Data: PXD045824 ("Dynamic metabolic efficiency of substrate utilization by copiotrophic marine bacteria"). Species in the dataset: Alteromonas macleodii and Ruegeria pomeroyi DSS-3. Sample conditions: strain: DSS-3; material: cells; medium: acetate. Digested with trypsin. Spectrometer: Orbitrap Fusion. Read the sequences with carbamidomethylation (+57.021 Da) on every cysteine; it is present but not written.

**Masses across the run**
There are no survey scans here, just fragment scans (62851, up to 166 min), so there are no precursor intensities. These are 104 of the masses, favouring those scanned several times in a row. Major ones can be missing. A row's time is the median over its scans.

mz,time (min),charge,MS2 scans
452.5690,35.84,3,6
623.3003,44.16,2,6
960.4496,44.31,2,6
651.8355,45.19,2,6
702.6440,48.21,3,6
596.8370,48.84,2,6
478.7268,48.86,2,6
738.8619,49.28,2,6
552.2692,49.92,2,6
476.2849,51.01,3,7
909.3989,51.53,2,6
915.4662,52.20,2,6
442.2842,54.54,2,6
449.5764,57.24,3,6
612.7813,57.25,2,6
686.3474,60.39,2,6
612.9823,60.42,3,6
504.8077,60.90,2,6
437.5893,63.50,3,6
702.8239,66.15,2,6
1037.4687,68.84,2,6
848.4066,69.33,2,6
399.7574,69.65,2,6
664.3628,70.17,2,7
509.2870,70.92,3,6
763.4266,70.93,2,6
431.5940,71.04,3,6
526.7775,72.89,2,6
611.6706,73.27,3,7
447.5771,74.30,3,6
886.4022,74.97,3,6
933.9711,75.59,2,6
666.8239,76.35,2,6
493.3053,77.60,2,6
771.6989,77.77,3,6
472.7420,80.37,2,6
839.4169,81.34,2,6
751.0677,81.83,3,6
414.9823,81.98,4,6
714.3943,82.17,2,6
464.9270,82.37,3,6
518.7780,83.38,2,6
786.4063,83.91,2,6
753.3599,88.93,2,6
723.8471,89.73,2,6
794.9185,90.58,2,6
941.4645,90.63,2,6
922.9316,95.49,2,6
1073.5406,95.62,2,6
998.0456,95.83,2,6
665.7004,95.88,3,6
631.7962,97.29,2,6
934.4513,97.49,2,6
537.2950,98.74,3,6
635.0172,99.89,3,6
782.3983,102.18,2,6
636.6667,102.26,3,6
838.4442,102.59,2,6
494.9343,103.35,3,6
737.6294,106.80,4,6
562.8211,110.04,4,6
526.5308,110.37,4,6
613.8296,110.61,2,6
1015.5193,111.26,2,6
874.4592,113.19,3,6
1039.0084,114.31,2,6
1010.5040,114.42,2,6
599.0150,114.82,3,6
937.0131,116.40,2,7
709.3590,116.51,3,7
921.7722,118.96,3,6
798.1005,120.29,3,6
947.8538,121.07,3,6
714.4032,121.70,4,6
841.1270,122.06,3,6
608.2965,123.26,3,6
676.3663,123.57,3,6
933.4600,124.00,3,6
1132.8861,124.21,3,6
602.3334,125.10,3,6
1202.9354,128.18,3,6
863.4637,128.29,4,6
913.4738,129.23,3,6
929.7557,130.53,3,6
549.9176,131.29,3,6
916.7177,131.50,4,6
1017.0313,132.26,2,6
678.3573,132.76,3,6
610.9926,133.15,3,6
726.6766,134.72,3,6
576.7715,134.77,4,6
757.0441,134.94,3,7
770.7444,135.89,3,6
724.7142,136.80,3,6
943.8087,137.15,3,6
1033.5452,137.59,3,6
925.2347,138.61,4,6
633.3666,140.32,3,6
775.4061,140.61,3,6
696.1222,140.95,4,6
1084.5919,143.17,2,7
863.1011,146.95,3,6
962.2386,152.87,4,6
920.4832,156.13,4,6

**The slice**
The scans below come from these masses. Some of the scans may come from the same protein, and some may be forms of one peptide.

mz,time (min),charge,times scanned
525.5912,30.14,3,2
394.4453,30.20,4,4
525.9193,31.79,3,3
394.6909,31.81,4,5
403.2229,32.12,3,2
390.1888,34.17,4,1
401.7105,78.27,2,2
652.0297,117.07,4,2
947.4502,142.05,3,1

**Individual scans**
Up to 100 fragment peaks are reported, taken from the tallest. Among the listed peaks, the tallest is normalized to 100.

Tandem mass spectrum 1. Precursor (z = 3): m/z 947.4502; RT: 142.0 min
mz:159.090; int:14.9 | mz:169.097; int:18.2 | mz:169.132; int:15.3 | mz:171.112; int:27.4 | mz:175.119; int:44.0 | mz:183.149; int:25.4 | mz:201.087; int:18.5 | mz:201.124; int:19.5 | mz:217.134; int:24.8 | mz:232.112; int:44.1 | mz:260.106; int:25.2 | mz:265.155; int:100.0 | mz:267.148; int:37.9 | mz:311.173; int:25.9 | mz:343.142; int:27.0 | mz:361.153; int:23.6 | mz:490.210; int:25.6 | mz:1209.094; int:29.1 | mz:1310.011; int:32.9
ID: none found

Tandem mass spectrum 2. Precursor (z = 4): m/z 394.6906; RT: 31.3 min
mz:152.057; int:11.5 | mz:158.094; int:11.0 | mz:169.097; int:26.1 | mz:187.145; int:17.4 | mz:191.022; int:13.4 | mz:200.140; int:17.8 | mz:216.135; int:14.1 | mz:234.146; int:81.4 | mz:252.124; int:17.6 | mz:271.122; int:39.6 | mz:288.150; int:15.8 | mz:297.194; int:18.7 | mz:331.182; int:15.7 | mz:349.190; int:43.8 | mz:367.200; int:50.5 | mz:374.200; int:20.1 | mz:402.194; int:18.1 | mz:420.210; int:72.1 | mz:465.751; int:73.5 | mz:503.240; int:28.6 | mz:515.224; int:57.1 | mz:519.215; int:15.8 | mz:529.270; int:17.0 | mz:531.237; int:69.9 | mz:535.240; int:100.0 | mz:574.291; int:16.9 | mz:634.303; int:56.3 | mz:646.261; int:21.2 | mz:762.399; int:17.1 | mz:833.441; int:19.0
ID: MRNEDPAKVN[Deamidated]GESK (99%)
Labelled peaks:
y(2): 234.146
y(4): 420.210
y(5): 535.240
y(6): 634.303
y(7): 762.399
y(8): 833.441
y(9)^2+: 465.751
b(2): 288.150
b(3): 402.194
b(4): 531.237
b(5): 646.261
y(2)-18: 216.135
b(2)-17: 271.122
a(3): 374.200
a(4): 503.240
internal-PA: 169.097
internal-AK: 200.140
internal-PAK: 297.194
internal-RNED: 515.224

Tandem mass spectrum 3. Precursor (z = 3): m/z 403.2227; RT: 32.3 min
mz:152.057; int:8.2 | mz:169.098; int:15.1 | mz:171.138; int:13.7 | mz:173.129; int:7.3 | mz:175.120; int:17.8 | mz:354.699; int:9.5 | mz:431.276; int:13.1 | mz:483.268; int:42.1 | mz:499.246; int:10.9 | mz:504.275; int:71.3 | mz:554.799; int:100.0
ID: VTSGYIARNAR (90%)
Labelled peaks:
y(1): 175.120
y(9)^2+: 504.275
y(10)^2+: 554.799
a(2): 173.129

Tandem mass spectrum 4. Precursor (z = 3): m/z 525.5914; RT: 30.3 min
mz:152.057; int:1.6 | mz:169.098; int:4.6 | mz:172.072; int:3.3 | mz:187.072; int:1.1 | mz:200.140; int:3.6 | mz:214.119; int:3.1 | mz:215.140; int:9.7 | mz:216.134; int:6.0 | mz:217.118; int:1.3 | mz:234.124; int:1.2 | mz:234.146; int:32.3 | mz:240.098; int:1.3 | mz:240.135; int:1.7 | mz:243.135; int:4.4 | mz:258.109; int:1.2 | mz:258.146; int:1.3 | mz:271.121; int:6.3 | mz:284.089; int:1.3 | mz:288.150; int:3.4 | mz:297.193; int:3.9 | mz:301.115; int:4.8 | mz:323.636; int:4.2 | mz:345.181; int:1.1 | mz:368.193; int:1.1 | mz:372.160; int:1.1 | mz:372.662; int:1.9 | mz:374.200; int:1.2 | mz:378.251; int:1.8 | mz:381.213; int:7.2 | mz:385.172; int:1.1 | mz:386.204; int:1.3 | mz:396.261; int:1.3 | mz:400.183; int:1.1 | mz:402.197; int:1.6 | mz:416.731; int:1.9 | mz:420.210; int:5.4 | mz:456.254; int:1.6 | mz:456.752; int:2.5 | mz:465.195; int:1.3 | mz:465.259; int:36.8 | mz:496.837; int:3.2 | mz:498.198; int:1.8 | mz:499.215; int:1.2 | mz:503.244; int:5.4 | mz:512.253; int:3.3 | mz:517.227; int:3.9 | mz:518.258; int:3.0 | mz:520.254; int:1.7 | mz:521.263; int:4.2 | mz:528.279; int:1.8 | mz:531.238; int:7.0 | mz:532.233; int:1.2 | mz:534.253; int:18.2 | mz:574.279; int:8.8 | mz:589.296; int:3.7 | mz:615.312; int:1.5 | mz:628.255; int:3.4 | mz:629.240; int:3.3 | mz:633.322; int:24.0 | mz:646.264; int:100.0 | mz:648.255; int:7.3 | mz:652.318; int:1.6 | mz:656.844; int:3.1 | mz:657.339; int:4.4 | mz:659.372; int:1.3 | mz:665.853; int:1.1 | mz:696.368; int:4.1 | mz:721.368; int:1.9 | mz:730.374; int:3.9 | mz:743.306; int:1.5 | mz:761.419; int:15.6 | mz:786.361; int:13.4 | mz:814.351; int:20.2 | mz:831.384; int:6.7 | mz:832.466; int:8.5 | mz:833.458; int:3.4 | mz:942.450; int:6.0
Relative to scan 2, this peptide measures about 0.98 Da lighter. Recurring here: that scan's b(2), b(3), b(4), b(5), y(2) and y(4). Shifted by that mass, divided by the ion's charge: that scan's y(5) to 534.253, y(6) to 633.322, y(7) to 761.419, y(9)^2+ to 465.259.
ID: MRNEDPAKVNGESK (99%)
Labelled peaks:
y(2): 234.146
y(4): 420.210
y(5): 534.253
y(6): 633.322
y(7): 761.419
y(7)^2+: 381.213
y(8)^2+: 416.731
y(9)^2+: 465.259
b(2): 288.150
b(3): 402.197
b(4): 531.238
b(5): 646.264
b(5)^2+: 323.636
b(6)^2+: 372.160
b(7): 814.351
b(8): 942.450
b(9)^2+: 521.263
y(2)-18: 216.134
y(2)-17: 217.118
y(3)-18: 345.181
y(5)-17: 517.227
y(6)-18: 615.312
y(9)-18^2+: 456.254
b(2)-17: 271.121
b(5)-18: 628.255
b(5)-17: 629.240
b(9)-18^2+: 512.253
a(3): 374.200
a(4): 503.244
a(7): 786.361
internal-PA: 169.098
internal-NG: 172.072
internal-GE: 187.072
internal-AK: 200.140
internal-VN: 214.119
internal-PAK: 297.193
internal-NGE: 301.115
internal-PAKV: 396.261
internal-VNGE: 400.183

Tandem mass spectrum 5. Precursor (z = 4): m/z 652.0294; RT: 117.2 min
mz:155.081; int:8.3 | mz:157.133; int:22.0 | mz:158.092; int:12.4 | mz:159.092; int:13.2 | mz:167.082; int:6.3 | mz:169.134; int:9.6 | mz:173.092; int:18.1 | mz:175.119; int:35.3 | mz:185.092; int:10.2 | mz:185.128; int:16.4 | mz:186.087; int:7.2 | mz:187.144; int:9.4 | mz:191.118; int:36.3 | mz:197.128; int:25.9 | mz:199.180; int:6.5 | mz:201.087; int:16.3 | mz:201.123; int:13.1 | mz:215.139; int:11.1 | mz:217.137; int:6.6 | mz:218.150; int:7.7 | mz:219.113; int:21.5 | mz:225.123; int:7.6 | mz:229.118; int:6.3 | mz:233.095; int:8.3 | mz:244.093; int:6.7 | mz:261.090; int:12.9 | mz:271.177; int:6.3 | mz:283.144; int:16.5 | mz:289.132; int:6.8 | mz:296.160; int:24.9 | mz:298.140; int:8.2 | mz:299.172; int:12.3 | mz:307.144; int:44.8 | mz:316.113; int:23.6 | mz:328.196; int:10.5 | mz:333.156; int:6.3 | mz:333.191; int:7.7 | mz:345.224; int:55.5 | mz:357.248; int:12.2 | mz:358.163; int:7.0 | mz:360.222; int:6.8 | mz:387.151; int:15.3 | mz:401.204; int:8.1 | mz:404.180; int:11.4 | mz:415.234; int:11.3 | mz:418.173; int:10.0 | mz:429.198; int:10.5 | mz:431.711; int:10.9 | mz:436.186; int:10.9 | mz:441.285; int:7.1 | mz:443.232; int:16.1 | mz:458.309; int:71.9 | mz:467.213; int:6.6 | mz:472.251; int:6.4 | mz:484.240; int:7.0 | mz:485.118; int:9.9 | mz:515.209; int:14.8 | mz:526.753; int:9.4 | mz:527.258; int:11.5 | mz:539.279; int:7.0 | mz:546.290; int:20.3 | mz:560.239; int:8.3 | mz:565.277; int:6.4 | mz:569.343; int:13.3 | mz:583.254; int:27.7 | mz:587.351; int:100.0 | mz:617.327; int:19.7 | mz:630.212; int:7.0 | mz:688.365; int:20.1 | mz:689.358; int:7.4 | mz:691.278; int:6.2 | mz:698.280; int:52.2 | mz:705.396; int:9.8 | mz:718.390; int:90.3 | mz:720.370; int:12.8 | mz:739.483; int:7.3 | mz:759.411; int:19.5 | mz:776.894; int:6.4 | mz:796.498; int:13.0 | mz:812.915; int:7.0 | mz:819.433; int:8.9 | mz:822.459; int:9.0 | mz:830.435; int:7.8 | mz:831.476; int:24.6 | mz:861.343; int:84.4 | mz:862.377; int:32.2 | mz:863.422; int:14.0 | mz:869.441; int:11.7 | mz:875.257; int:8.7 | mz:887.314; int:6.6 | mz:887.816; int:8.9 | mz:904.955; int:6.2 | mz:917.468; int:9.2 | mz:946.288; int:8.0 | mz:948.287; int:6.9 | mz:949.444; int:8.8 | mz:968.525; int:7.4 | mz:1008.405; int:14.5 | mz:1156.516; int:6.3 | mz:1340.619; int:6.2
ID: unassigned

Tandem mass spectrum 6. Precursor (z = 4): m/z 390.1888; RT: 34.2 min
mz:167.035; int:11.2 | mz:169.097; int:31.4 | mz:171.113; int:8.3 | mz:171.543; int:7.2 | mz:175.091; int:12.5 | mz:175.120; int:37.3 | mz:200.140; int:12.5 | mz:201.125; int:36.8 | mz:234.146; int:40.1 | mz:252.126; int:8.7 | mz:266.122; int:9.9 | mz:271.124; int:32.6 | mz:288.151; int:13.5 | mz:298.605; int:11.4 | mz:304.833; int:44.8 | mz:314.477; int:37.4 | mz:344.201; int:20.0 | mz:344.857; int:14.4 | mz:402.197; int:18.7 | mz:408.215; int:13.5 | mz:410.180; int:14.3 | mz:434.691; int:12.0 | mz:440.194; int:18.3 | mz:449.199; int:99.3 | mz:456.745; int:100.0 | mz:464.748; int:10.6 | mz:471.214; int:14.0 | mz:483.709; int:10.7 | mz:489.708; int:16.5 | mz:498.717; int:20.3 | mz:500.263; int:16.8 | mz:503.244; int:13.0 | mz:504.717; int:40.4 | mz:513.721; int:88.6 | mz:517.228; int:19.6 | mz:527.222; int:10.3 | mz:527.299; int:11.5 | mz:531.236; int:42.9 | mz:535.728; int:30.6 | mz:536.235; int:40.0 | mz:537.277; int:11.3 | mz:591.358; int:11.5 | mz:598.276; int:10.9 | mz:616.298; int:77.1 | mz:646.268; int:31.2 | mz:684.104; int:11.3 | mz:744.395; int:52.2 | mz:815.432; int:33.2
Compared with scan 4, this peptide measures about 17.03 Da lighter. Shared peaks include that scan's b(2), b(3), b(4), b(5) and y(2). Moved by the same mass, divided by the ion's charge: scan 4's y(5) to 517.228, y(6) to 616.298, y(7) to 744.395, y(8)^2+ to 408.215, y(9)^2+ to 456.745.
ID: MRNEDPAKVN[Ammonia-loss]GESK (70%) / something else (30%)
Labelled peaks:
y(2): 234.146
y(5): 517.228
y(6): 616.298
y(7): 744.395
y(8): 815.432
y(8)^2+: 408.215
y(9)^2+: 456.745
y(9)^3+: 304.833
b(2): 288.151
b(3): 402.197
b(4): 531.236
b(4)^2+: 266.122
b(5): 646.268
b(11)^2+: 598.276
b(13)^3+: 471.214
b(2)-17: 271.124
a(4): 503.244
internal-PA: 169.097
internal-AK: 200.140

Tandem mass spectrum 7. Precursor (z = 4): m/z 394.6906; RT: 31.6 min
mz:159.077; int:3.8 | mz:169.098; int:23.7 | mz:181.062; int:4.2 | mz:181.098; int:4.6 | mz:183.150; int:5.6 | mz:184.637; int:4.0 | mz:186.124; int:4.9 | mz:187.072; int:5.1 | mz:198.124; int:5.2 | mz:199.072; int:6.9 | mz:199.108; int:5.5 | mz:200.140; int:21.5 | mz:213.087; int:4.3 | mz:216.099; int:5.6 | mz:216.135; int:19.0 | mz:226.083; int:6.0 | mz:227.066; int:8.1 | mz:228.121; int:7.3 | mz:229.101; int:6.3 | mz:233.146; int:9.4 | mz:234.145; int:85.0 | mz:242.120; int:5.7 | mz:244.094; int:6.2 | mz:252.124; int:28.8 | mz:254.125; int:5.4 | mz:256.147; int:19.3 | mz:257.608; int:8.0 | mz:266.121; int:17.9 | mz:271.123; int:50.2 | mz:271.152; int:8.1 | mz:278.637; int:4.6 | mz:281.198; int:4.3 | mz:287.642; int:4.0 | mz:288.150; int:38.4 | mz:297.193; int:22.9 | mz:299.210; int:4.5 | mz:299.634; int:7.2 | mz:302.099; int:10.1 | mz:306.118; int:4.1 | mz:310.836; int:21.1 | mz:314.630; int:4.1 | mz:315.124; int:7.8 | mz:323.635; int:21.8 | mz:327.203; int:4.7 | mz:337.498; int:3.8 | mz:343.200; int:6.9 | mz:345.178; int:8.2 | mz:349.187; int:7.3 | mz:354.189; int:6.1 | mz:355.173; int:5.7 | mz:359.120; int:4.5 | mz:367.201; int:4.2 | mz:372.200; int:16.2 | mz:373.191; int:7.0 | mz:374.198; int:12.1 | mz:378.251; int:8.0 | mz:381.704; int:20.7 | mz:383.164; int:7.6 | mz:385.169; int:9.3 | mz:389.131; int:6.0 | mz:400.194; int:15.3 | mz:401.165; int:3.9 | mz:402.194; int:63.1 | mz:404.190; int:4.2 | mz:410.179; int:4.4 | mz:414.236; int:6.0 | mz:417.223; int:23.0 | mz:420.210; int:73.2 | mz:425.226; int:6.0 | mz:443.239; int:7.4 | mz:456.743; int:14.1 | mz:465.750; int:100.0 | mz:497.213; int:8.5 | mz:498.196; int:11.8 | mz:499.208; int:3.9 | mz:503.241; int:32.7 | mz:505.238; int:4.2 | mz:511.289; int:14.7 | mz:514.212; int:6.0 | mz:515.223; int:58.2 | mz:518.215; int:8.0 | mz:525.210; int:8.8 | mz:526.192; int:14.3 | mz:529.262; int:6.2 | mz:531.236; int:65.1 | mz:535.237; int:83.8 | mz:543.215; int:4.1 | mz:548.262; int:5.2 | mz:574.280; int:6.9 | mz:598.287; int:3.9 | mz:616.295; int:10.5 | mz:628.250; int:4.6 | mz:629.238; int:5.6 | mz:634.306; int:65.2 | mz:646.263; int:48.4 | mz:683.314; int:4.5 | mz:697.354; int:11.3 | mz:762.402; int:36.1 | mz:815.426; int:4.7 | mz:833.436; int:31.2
The same precursor as scan 2 and at about the same time. Recurring here: that scan's b(5), y(2), y(4), y(5), y(6), y(7), y(8) and y(9)^2+.
ID: MRNEDPAKVN[Deamidated]GESK (99%)
Labelled peaks:
y(2): 234.145
y(4): 420.210
y(5): 535.237
y(6): 634.306
y(7): 762.402
y(7)^2+: 381.704
y(8): 833.436
y(8)^2+: 417.223
y(9)^2+: 465.750
y(9)^3+: 310.836
b(2): 288.150
b(3): 402.194
b(4): 531.236
b(4)^2+: 266.121
b(5): 646.263
b(5)^2+: 323.635
y(2)-18: 216.135
y(3)-18: 345.178
y(5)-17: 518.215
y(6)-18: 616.295
y(7)-17^2+: 373.191
y(8)-18: 815.426
y(9)-18^2+: 456.743
b(2)-17: 271.123
b(3)-17: 385.169
b(4)-17: 514.212
b(4)-17^2+: 257.608
b(5)-18: 628.250
b(5)-17: 629.238
b(5)-18^2+: 314.630
b(5)-17^2+: 315.124
b(11)-18^2+: 598.287
a(3): 374.198
a(4): 503.241
internal-GE-28: 159.077
internal-PA: 169.098
internal-GE: 187.072
internal-AK: 200.140
internal-DP: 213.087
internal-NE-28: 216.099
internal-NE-18: 226.083
internal-NE: 244.094
internal-RN: 271.152
internal-PAK: 297.193
internal-AKV: 299.210
internal-N[Deamidated]GE: 302.099
internal-KVN[Deamidated]: 343.200
internal-NED: 359.120
internal-N[Deamidated]GES: 389.131
internal-RNE: 400.194
internal-VN[Deamidated]GE: 401.165
internal-AKVN[Deamidated]: 414.236
internal-PAKVN[Deamidated]: 511.289
internal-RNED: 515.223

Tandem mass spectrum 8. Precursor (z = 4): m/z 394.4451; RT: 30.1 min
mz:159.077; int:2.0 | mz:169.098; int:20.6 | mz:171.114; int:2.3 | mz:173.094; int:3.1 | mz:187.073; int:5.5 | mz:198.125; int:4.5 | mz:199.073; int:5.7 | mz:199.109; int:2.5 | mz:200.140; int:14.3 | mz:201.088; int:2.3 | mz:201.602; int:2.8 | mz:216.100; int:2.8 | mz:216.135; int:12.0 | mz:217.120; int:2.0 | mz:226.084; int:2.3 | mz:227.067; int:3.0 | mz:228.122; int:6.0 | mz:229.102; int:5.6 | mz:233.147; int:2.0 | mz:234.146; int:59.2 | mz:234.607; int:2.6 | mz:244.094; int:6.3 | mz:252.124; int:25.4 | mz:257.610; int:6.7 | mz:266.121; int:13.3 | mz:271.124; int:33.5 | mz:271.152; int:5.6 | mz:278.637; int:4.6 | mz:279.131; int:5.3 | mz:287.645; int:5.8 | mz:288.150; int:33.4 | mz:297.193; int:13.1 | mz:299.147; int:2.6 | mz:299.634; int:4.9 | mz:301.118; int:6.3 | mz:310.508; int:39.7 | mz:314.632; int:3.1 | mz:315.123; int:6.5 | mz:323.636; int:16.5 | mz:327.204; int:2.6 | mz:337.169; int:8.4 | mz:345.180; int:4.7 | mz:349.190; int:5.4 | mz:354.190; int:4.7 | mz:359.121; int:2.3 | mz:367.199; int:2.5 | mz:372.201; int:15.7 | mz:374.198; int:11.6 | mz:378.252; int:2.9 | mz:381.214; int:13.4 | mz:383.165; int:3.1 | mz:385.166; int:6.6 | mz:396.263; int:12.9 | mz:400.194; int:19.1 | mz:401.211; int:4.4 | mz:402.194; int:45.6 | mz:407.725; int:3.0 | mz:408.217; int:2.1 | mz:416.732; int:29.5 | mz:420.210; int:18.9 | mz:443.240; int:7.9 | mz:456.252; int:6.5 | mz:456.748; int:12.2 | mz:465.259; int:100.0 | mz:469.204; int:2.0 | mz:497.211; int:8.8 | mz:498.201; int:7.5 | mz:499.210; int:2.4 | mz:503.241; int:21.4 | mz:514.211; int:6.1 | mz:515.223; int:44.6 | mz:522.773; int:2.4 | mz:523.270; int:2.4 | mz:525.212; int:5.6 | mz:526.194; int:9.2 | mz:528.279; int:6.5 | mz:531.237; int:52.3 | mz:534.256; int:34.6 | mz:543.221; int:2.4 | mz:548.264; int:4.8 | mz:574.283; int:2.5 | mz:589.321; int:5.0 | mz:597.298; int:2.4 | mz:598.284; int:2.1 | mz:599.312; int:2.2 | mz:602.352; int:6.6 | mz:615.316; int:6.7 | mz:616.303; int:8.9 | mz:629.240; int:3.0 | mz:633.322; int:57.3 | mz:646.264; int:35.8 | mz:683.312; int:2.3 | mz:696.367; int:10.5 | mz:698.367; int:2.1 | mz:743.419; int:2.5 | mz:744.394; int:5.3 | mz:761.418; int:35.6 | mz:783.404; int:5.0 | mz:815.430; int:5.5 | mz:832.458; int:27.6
The same neutral mass as scan 4, at another charge and at about the same time. Shared peaks include that scan's y(2), y(4), y(5), y(6), y(7), y(7)^2+, y(8)^2+ and y(9)^2+.
ID: MRNEDPAKVNGESK (99%)
Labelled peaks:
y(2): 234.146
y(4): 420.210
y(5): 534.256
y(6): 633.322
y(7): 761.418
y(7)^2+: 381.214
y(8): 832.458
y(8)^2+: 416.732
y(9)^2+: 465.259
y(9)^3+: 310.508
y(10)^2+: 522.773
b(2): 288.150
b(3): 402.194
b(3)^2+: 201.602
b(4): 531.237
b(4)^2+: 266.121
b(5): 646.264
b(5)^2+: 323.636
y(2)-18: 216.135
y(2)-17: 217.120
y(3)-18: 345.180
y(3)-18^2+: 173.094
y(6)-18: 615.316
y(7)-17: 744.394
y(8)-17: 815.430
y(8)-18^2+: 407.725
y(8)-17^2+: 408.217
y(9)-18^2+: 456.252
y(9)-17^2+: 456.748
b(2)-17: 271.124
b(3)-17: 385.166
b(4)-17: 514.211
b(4)-17^2+: 257.610
b(5)-17: 629.240
b(5)-18^2+: 314.632
b(5)-17^2+: 315.123
b(11)-17^2+: 598.284
a(3): 374.198
a(4): 503.241
internal-GE-28: 159.077
internal-PA: 169.098
internal-GE: 187.073
internal-AK: 200.140
internal-NE-28: 216.100
internal-NE-18: 226.084
internal-NE: 244.094
internal-RN: 271.152
internal-PAK: 297.193
internal-NGE: 301.118
internal-NED: 359.121
internal-PAKV: 396.263
internal-RNE: 400.194
internal-RNED: 515.223
y(10)^2+ 13C: 523.270

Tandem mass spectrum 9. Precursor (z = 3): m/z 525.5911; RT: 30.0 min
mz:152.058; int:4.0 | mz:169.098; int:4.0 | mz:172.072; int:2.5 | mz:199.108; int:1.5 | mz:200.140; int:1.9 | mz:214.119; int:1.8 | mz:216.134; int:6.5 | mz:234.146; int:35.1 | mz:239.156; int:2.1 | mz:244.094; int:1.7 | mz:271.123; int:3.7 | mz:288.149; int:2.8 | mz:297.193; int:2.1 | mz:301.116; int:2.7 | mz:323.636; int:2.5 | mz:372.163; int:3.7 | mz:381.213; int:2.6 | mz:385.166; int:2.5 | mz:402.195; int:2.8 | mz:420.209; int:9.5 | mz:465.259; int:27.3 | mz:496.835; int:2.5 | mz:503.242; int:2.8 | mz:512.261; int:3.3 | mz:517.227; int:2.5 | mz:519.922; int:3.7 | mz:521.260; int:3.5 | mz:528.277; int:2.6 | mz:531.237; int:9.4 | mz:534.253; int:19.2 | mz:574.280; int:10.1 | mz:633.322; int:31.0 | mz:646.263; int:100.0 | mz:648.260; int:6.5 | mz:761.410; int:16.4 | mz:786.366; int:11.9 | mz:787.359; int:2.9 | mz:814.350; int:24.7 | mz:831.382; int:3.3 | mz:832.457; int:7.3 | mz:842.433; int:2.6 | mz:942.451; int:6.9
Same neutral mass as scan 8, at another charge and at about the same time. The peaks in common include scan 8's y(2), y(4), y(5), y(6), y(7), y(7)^2+, y(8) and y(9)^2+.
ID: MRNEDPAKVNGESK (99%)
Labelled peaks:
y(2): 234.146
y(4): 420.209
y(5): 534.253
y(6): 633.322
y(7): 761.410
y(7)^2+: 381.213
y(8): 832.457
y(9)^2+: 465.259
b(2): 288.149
b(3): 402.195
b(4): 531.237
b(5): 646.263
b(5)^2+: 323.636
b(6)^2+: 372.163
b(7): 814.350
b(8): 942.451
b(9)^2+: 521.260
y(2)-18: 216.134
y(5)-17: 517.227
b(2)-17: 271.123
b(3)-17: 385.166
b(9)-18^2+: 512.261
a(4): 503.242
parent-17^3+: 519.922
internal-PA: 169.098
internal-NG: 172.072
internal-AK: 200.140
internal-VN: 214.119
internal-NE: 244.094
internal-PAK: 297.193
internal-NGE: 301.116

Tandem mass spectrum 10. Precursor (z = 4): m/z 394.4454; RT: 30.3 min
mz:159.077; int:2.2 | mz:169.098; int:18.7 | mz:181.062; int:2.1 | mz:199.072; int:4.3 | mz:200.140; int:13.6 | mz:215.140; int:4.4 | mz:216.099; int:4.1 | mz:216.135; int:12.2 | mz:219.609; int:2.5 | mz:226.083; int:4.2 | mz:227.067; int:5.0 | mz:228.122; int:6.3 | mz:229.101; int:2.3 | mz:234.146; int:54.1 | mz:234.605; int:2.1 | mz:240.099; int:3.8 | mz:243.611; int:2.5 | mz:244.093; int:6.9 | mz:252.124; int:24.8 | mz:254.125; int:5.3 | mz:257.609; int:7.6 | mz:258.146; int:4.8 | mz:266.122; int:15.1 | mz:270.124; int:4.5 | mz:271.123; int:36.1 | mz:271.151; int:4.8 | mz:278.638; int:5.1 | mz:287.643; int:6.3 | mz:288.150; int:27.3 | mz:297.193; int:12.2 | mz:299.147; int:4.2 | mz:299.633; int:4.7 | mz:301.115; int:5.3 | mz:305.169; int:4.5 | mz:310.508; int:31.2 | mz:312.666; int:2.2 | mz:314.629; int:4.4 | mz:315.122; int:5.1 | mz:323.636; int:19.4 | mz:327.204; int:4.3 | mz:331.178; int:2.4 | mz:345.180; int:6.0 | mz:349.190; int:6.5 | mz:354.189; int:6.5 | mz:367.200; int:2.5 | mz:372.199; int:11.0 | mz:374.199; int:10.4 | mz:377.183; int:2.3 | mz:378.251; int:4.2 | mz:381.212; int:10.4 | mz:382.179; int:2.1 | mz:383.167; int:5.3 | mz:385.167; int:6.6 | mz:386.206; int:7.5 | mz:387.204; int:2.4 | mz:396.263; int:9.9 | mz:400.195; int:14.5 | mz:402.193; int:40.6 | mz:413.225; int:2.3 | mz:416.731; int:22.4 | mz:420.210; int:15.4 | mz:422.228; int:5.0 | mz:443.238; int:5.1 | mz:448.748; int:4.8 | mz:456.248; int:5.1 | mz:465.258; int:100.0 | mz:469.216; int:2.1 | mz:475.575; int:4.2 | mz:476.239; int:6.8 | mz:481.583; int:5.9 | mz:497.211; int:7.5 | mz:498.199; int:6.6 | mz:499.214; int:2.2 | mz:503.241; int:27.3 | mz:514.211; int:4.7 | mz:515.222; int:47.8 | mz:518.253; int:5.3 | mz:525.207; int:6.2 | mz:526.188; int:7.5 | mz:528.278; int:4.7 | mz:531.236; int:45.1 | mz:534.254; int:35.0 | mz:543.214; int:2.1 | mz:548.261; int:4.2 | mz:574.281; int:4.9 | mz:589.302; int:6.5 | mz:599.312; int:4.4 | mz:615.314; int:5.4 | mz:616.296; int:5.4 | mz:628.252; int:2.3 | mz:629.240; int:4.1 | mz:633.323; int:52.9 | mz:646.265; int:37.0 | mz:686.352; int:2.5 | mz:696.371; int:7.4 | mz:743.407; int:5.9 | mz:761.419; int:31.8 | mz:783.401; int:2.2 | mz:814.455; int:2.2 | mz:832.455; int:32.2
Same neutral mass as scan 4, in a different charge state and at about the same time. Shared peaks include scan 4's y(2), y(4), y(5), y(6), y(7), y(7)^2+, y(8)^2+ and y(9)^2+.
ID: MRNEDPAKVNGESK (99%)
Labelled peaks:
y(2): 234.146
y(4): 420.210
y(5): 534.254
y(6): 633.323
y(7): 761.419
y(7)^2+: 381.212
y(8): 832.455
y(8)^2+: 416.731
y(9)^2+: 465.258
y(9)^3+: 310.508
b(2): 288.150
b(3): 402.193
b(4): 531.236
b(4)^2+: 266.122
b(5): 646.265
b(5)^2+: 323.636
y(2)-18: 216.135
y(3)-18: 345.180
y(6)-18: 615.314
y(6)-17: 616.296
y(7)-18: 743.407
y(9)-18^2+: 456.248
b(2)-17: 271.123
b(3)-17: 385.167
b(4)-17: 514.211
b(4)-17^2+: 257.609
b(5)-18: 628.252
b(5)-17: 629.240
b(5)-18^2+: 314.629
b(5)-17^2+: 315.122
a(3): 374.199
a(4): 503.241
internal-PA: 169.098
internal-AK: 200.140
internal-NE-28: 216.099
internal-NE-18: 226.083
internal-NE: 244.093
internal-RN: 271.151
internal-PAK: 297.193
internal-NGE: 301.115
internal-PAKV: 396.263
internal-RNE: 400.195
internal-RNED: 515.222

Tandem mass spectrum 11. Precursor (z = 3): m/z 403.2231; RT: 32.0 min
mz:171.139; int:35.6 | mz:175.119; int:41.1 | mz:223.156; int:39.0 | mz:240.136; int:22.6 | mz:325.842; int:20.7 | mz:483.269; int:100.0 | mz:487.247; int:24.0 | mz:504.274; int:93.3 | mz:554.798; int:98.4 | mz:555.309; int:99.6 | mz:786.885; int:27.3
Same precursor as scan 3 and at about the same time. The peaks in common include that scan's y(1), y(9)^2+ and y(10)^2+.
ID: VTSGYIARNAR (90%)
Labelled peaks:
y(1): 175.119
y(9)^2+: 504.274
y(10)^2+: 554.798

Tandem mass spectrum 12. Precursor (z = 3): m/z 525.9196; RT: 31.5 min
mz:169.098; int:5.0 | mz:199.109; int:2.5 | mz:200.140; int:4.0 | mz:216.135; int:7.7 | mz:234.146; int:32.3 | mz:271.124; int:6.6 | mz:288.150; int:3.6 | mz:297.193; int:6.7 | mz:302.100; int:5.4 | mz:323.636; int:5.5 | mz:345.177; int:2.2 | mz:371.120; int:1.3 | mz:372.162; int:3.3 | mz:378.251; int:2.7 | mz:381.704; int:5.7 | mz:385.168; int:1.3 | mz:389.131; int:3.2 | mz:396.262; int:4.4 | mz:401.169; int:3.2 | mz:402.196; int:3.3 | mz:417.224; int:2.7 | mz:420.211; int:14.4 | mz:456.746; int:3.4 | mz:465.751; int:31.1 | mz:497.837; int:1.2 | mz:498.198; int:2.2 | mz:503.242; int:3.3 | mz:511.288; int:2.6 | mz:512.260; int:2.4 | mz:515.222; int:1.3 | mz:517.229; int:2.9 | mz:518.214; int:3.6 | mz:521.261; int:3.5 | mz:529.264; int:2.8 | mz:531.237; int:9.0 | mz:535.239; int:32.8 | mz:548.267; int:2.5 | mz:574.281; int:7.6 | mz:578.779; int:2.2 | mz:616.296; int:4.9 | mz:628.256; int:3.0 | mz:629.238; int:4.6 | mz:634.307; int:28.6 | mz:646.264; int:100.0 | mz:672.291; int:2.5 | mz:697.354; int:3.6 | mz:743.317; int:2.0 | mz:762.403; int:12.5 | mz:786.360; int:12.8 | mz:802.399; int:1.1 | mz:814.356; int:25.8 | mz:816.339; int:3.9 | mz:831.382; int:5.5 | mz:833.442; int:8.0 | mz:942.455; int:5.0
The same neutral mass as scan 2, at another charge and at about the same time. The peaks in common include scan 2's b(5), y(2), y(4), y(5), y(6), y(7), y(8) and y(9)^2+.
ID: MRNEDPAKVN[Deamidated]GESK (99%)
Labelled peaks:
y(2): 234.146
y(4): 420.211
y(5): 535.239
y(6): 634.307
y(7): 762.403
y(7)^2+: 381.704
y(8): 833.442
y(8)^2+: 417.224
y(9)^2+: 465.751
b(2): 288.150
b(3): 402.196
b(4): 531.237
b(5): 646.264
b(5)^2+: 323.636
b(6): 743.317
b(6)^2+: 372.162
b(7): 814.356
b(8): 942.455
b(9)^2+: 521.261
b(10)^2+: 578.779
y(2)-18: 216.135
y(3)-18: 345.177
y(5)-18: 517.229
y(5)-17: 518.214
y(6)-18: 616.296
y(9)-18^2+: 456.746
b(2)-17: 271.124
b(3)-17: 385.168
b(5)-18: 628.256
b(5)-17: 629.238
b(9)-18^2+: 512.260
a(4): 503.242
a(7): 786.360
internal-PA: 169.098
internal-AK: 200.140
internal-PAK: 297.193
internal-N[Deamidated]GE: 302.100
internal-N[Deamidated]GES: 389.131
internal-PAKV: 396.262
internal-VN[Deamidated]GE: 401.169
internal-PAKVN[Deamidated]: 511.288
internal-RNED: 515.222

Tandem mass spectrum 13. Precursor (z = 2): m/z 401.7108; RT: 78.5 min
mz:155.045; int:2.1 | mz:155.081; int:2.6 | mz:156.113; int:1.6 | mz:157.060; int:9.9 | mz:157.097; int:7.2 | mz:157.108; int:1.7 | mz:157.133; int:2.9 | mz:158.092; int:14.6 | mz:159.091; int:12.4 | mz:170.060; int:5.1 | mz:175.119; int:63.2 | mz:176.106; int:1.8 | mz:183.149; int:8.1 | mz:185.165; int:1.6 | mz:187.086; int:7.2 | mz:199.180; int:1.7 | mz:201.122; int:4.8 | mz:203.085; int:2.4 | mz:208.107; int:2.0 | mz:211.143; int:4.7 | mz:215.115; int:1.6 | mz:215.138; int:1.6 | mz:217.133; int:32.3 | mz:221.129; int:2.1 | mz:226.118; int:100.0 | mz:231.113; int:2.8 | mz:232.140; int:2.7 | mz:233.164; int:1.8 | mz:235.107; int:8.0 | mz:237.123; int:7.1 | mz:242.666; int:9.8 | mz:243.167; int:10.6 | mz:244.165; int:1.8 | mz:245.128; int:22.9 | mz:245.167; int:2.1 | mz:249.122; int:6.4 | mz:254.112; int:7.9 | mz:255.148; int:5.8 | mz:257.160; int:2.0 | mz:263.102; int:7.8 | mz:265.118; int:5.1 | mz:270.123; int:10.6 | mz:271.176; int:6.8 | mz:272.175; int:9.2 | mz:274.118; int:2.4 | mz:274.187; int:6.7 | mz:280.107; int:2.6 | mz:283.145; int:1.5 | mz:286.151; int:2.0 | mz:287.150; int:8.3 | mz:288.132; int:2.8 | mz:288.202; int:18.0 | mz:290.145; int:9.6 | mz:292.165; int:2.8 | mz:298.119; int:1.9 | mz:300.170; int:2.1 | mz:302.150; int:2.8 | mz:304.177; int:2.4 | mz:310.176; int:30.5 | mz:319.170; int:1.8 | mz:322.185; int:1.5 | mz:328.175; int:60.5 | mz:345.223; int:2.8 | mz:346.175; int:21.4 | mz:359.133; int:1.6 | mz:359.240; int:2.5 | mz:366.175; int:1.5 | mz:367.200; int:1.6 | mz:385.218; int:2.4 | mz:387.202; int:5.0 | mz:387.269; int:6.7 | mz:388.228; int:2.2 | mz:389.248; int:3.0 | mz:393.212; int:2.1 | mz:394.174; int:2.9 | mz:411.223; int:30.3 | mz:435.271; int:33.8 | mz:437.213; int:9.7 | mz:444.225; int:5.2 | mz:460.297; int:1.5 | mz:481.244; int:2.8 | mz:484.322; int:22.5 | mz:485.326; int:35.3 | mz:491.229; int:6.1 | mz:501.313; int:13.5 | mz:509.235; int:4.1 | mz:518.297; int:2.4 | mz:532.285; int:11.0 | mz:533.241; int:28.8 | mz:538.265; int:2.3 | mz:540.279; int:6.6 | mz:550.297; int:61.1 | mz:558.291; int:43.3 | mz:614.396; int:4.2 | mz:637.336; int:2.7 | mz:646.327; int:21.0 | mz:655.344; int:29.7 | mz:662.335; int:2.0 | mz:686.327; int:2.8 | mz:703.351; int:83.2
ID: REDGIGR (60%) / something else (40%)
Labelled peaks:
y(1): 175.119
y(2): 232.140
y(3): 345.223
b(2): 286.151
y(1)-18: 157.108
y(1)-17: 158.092
y(2)-17: 215.115
y(4)-17: 385.218

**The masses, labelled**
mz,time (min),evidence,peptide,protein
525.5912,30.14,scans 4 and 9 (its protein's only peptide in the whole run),MRNEDPAKVNGESK,Uncharacterized protein (V5V0L4) (rests on one peptide)
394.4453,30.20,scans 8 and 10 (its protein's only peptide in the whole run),MRNEDPAKVNGESK,Uncharacterized protein (V5V0L4) (rests on one peptide)
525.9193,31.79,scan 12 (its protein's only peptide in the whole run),MRNEDPAKVN[Deamidated]GESK,Uncharacterized protein (V5V0L4) (rests on one peptide)
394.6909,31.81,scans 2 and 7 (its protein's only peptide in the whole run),MRNEDPAKVN[Deamidated]GESK,Uncharacterized protein (V5V0L4) (rests on one peptide)
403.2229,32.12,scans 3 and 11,VTSGYIARNAR,TRAP transporter small permease protein (A0A9Q3WLH4)
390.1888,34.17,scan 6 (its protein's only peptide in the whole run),MRNEDPAKVN[Ammonia-loss]GESK (uncertain),"Uncharacterized protein (V5V0L4), if the peptide is right (rests on one peptide)"
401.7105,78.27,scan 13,REDGIGR (uncertain),"TRAP transporter small permease protein (A0A9Q3WLH4), if the peptide is right"
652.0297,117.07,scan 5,no label,-
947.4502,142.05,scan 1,no label,-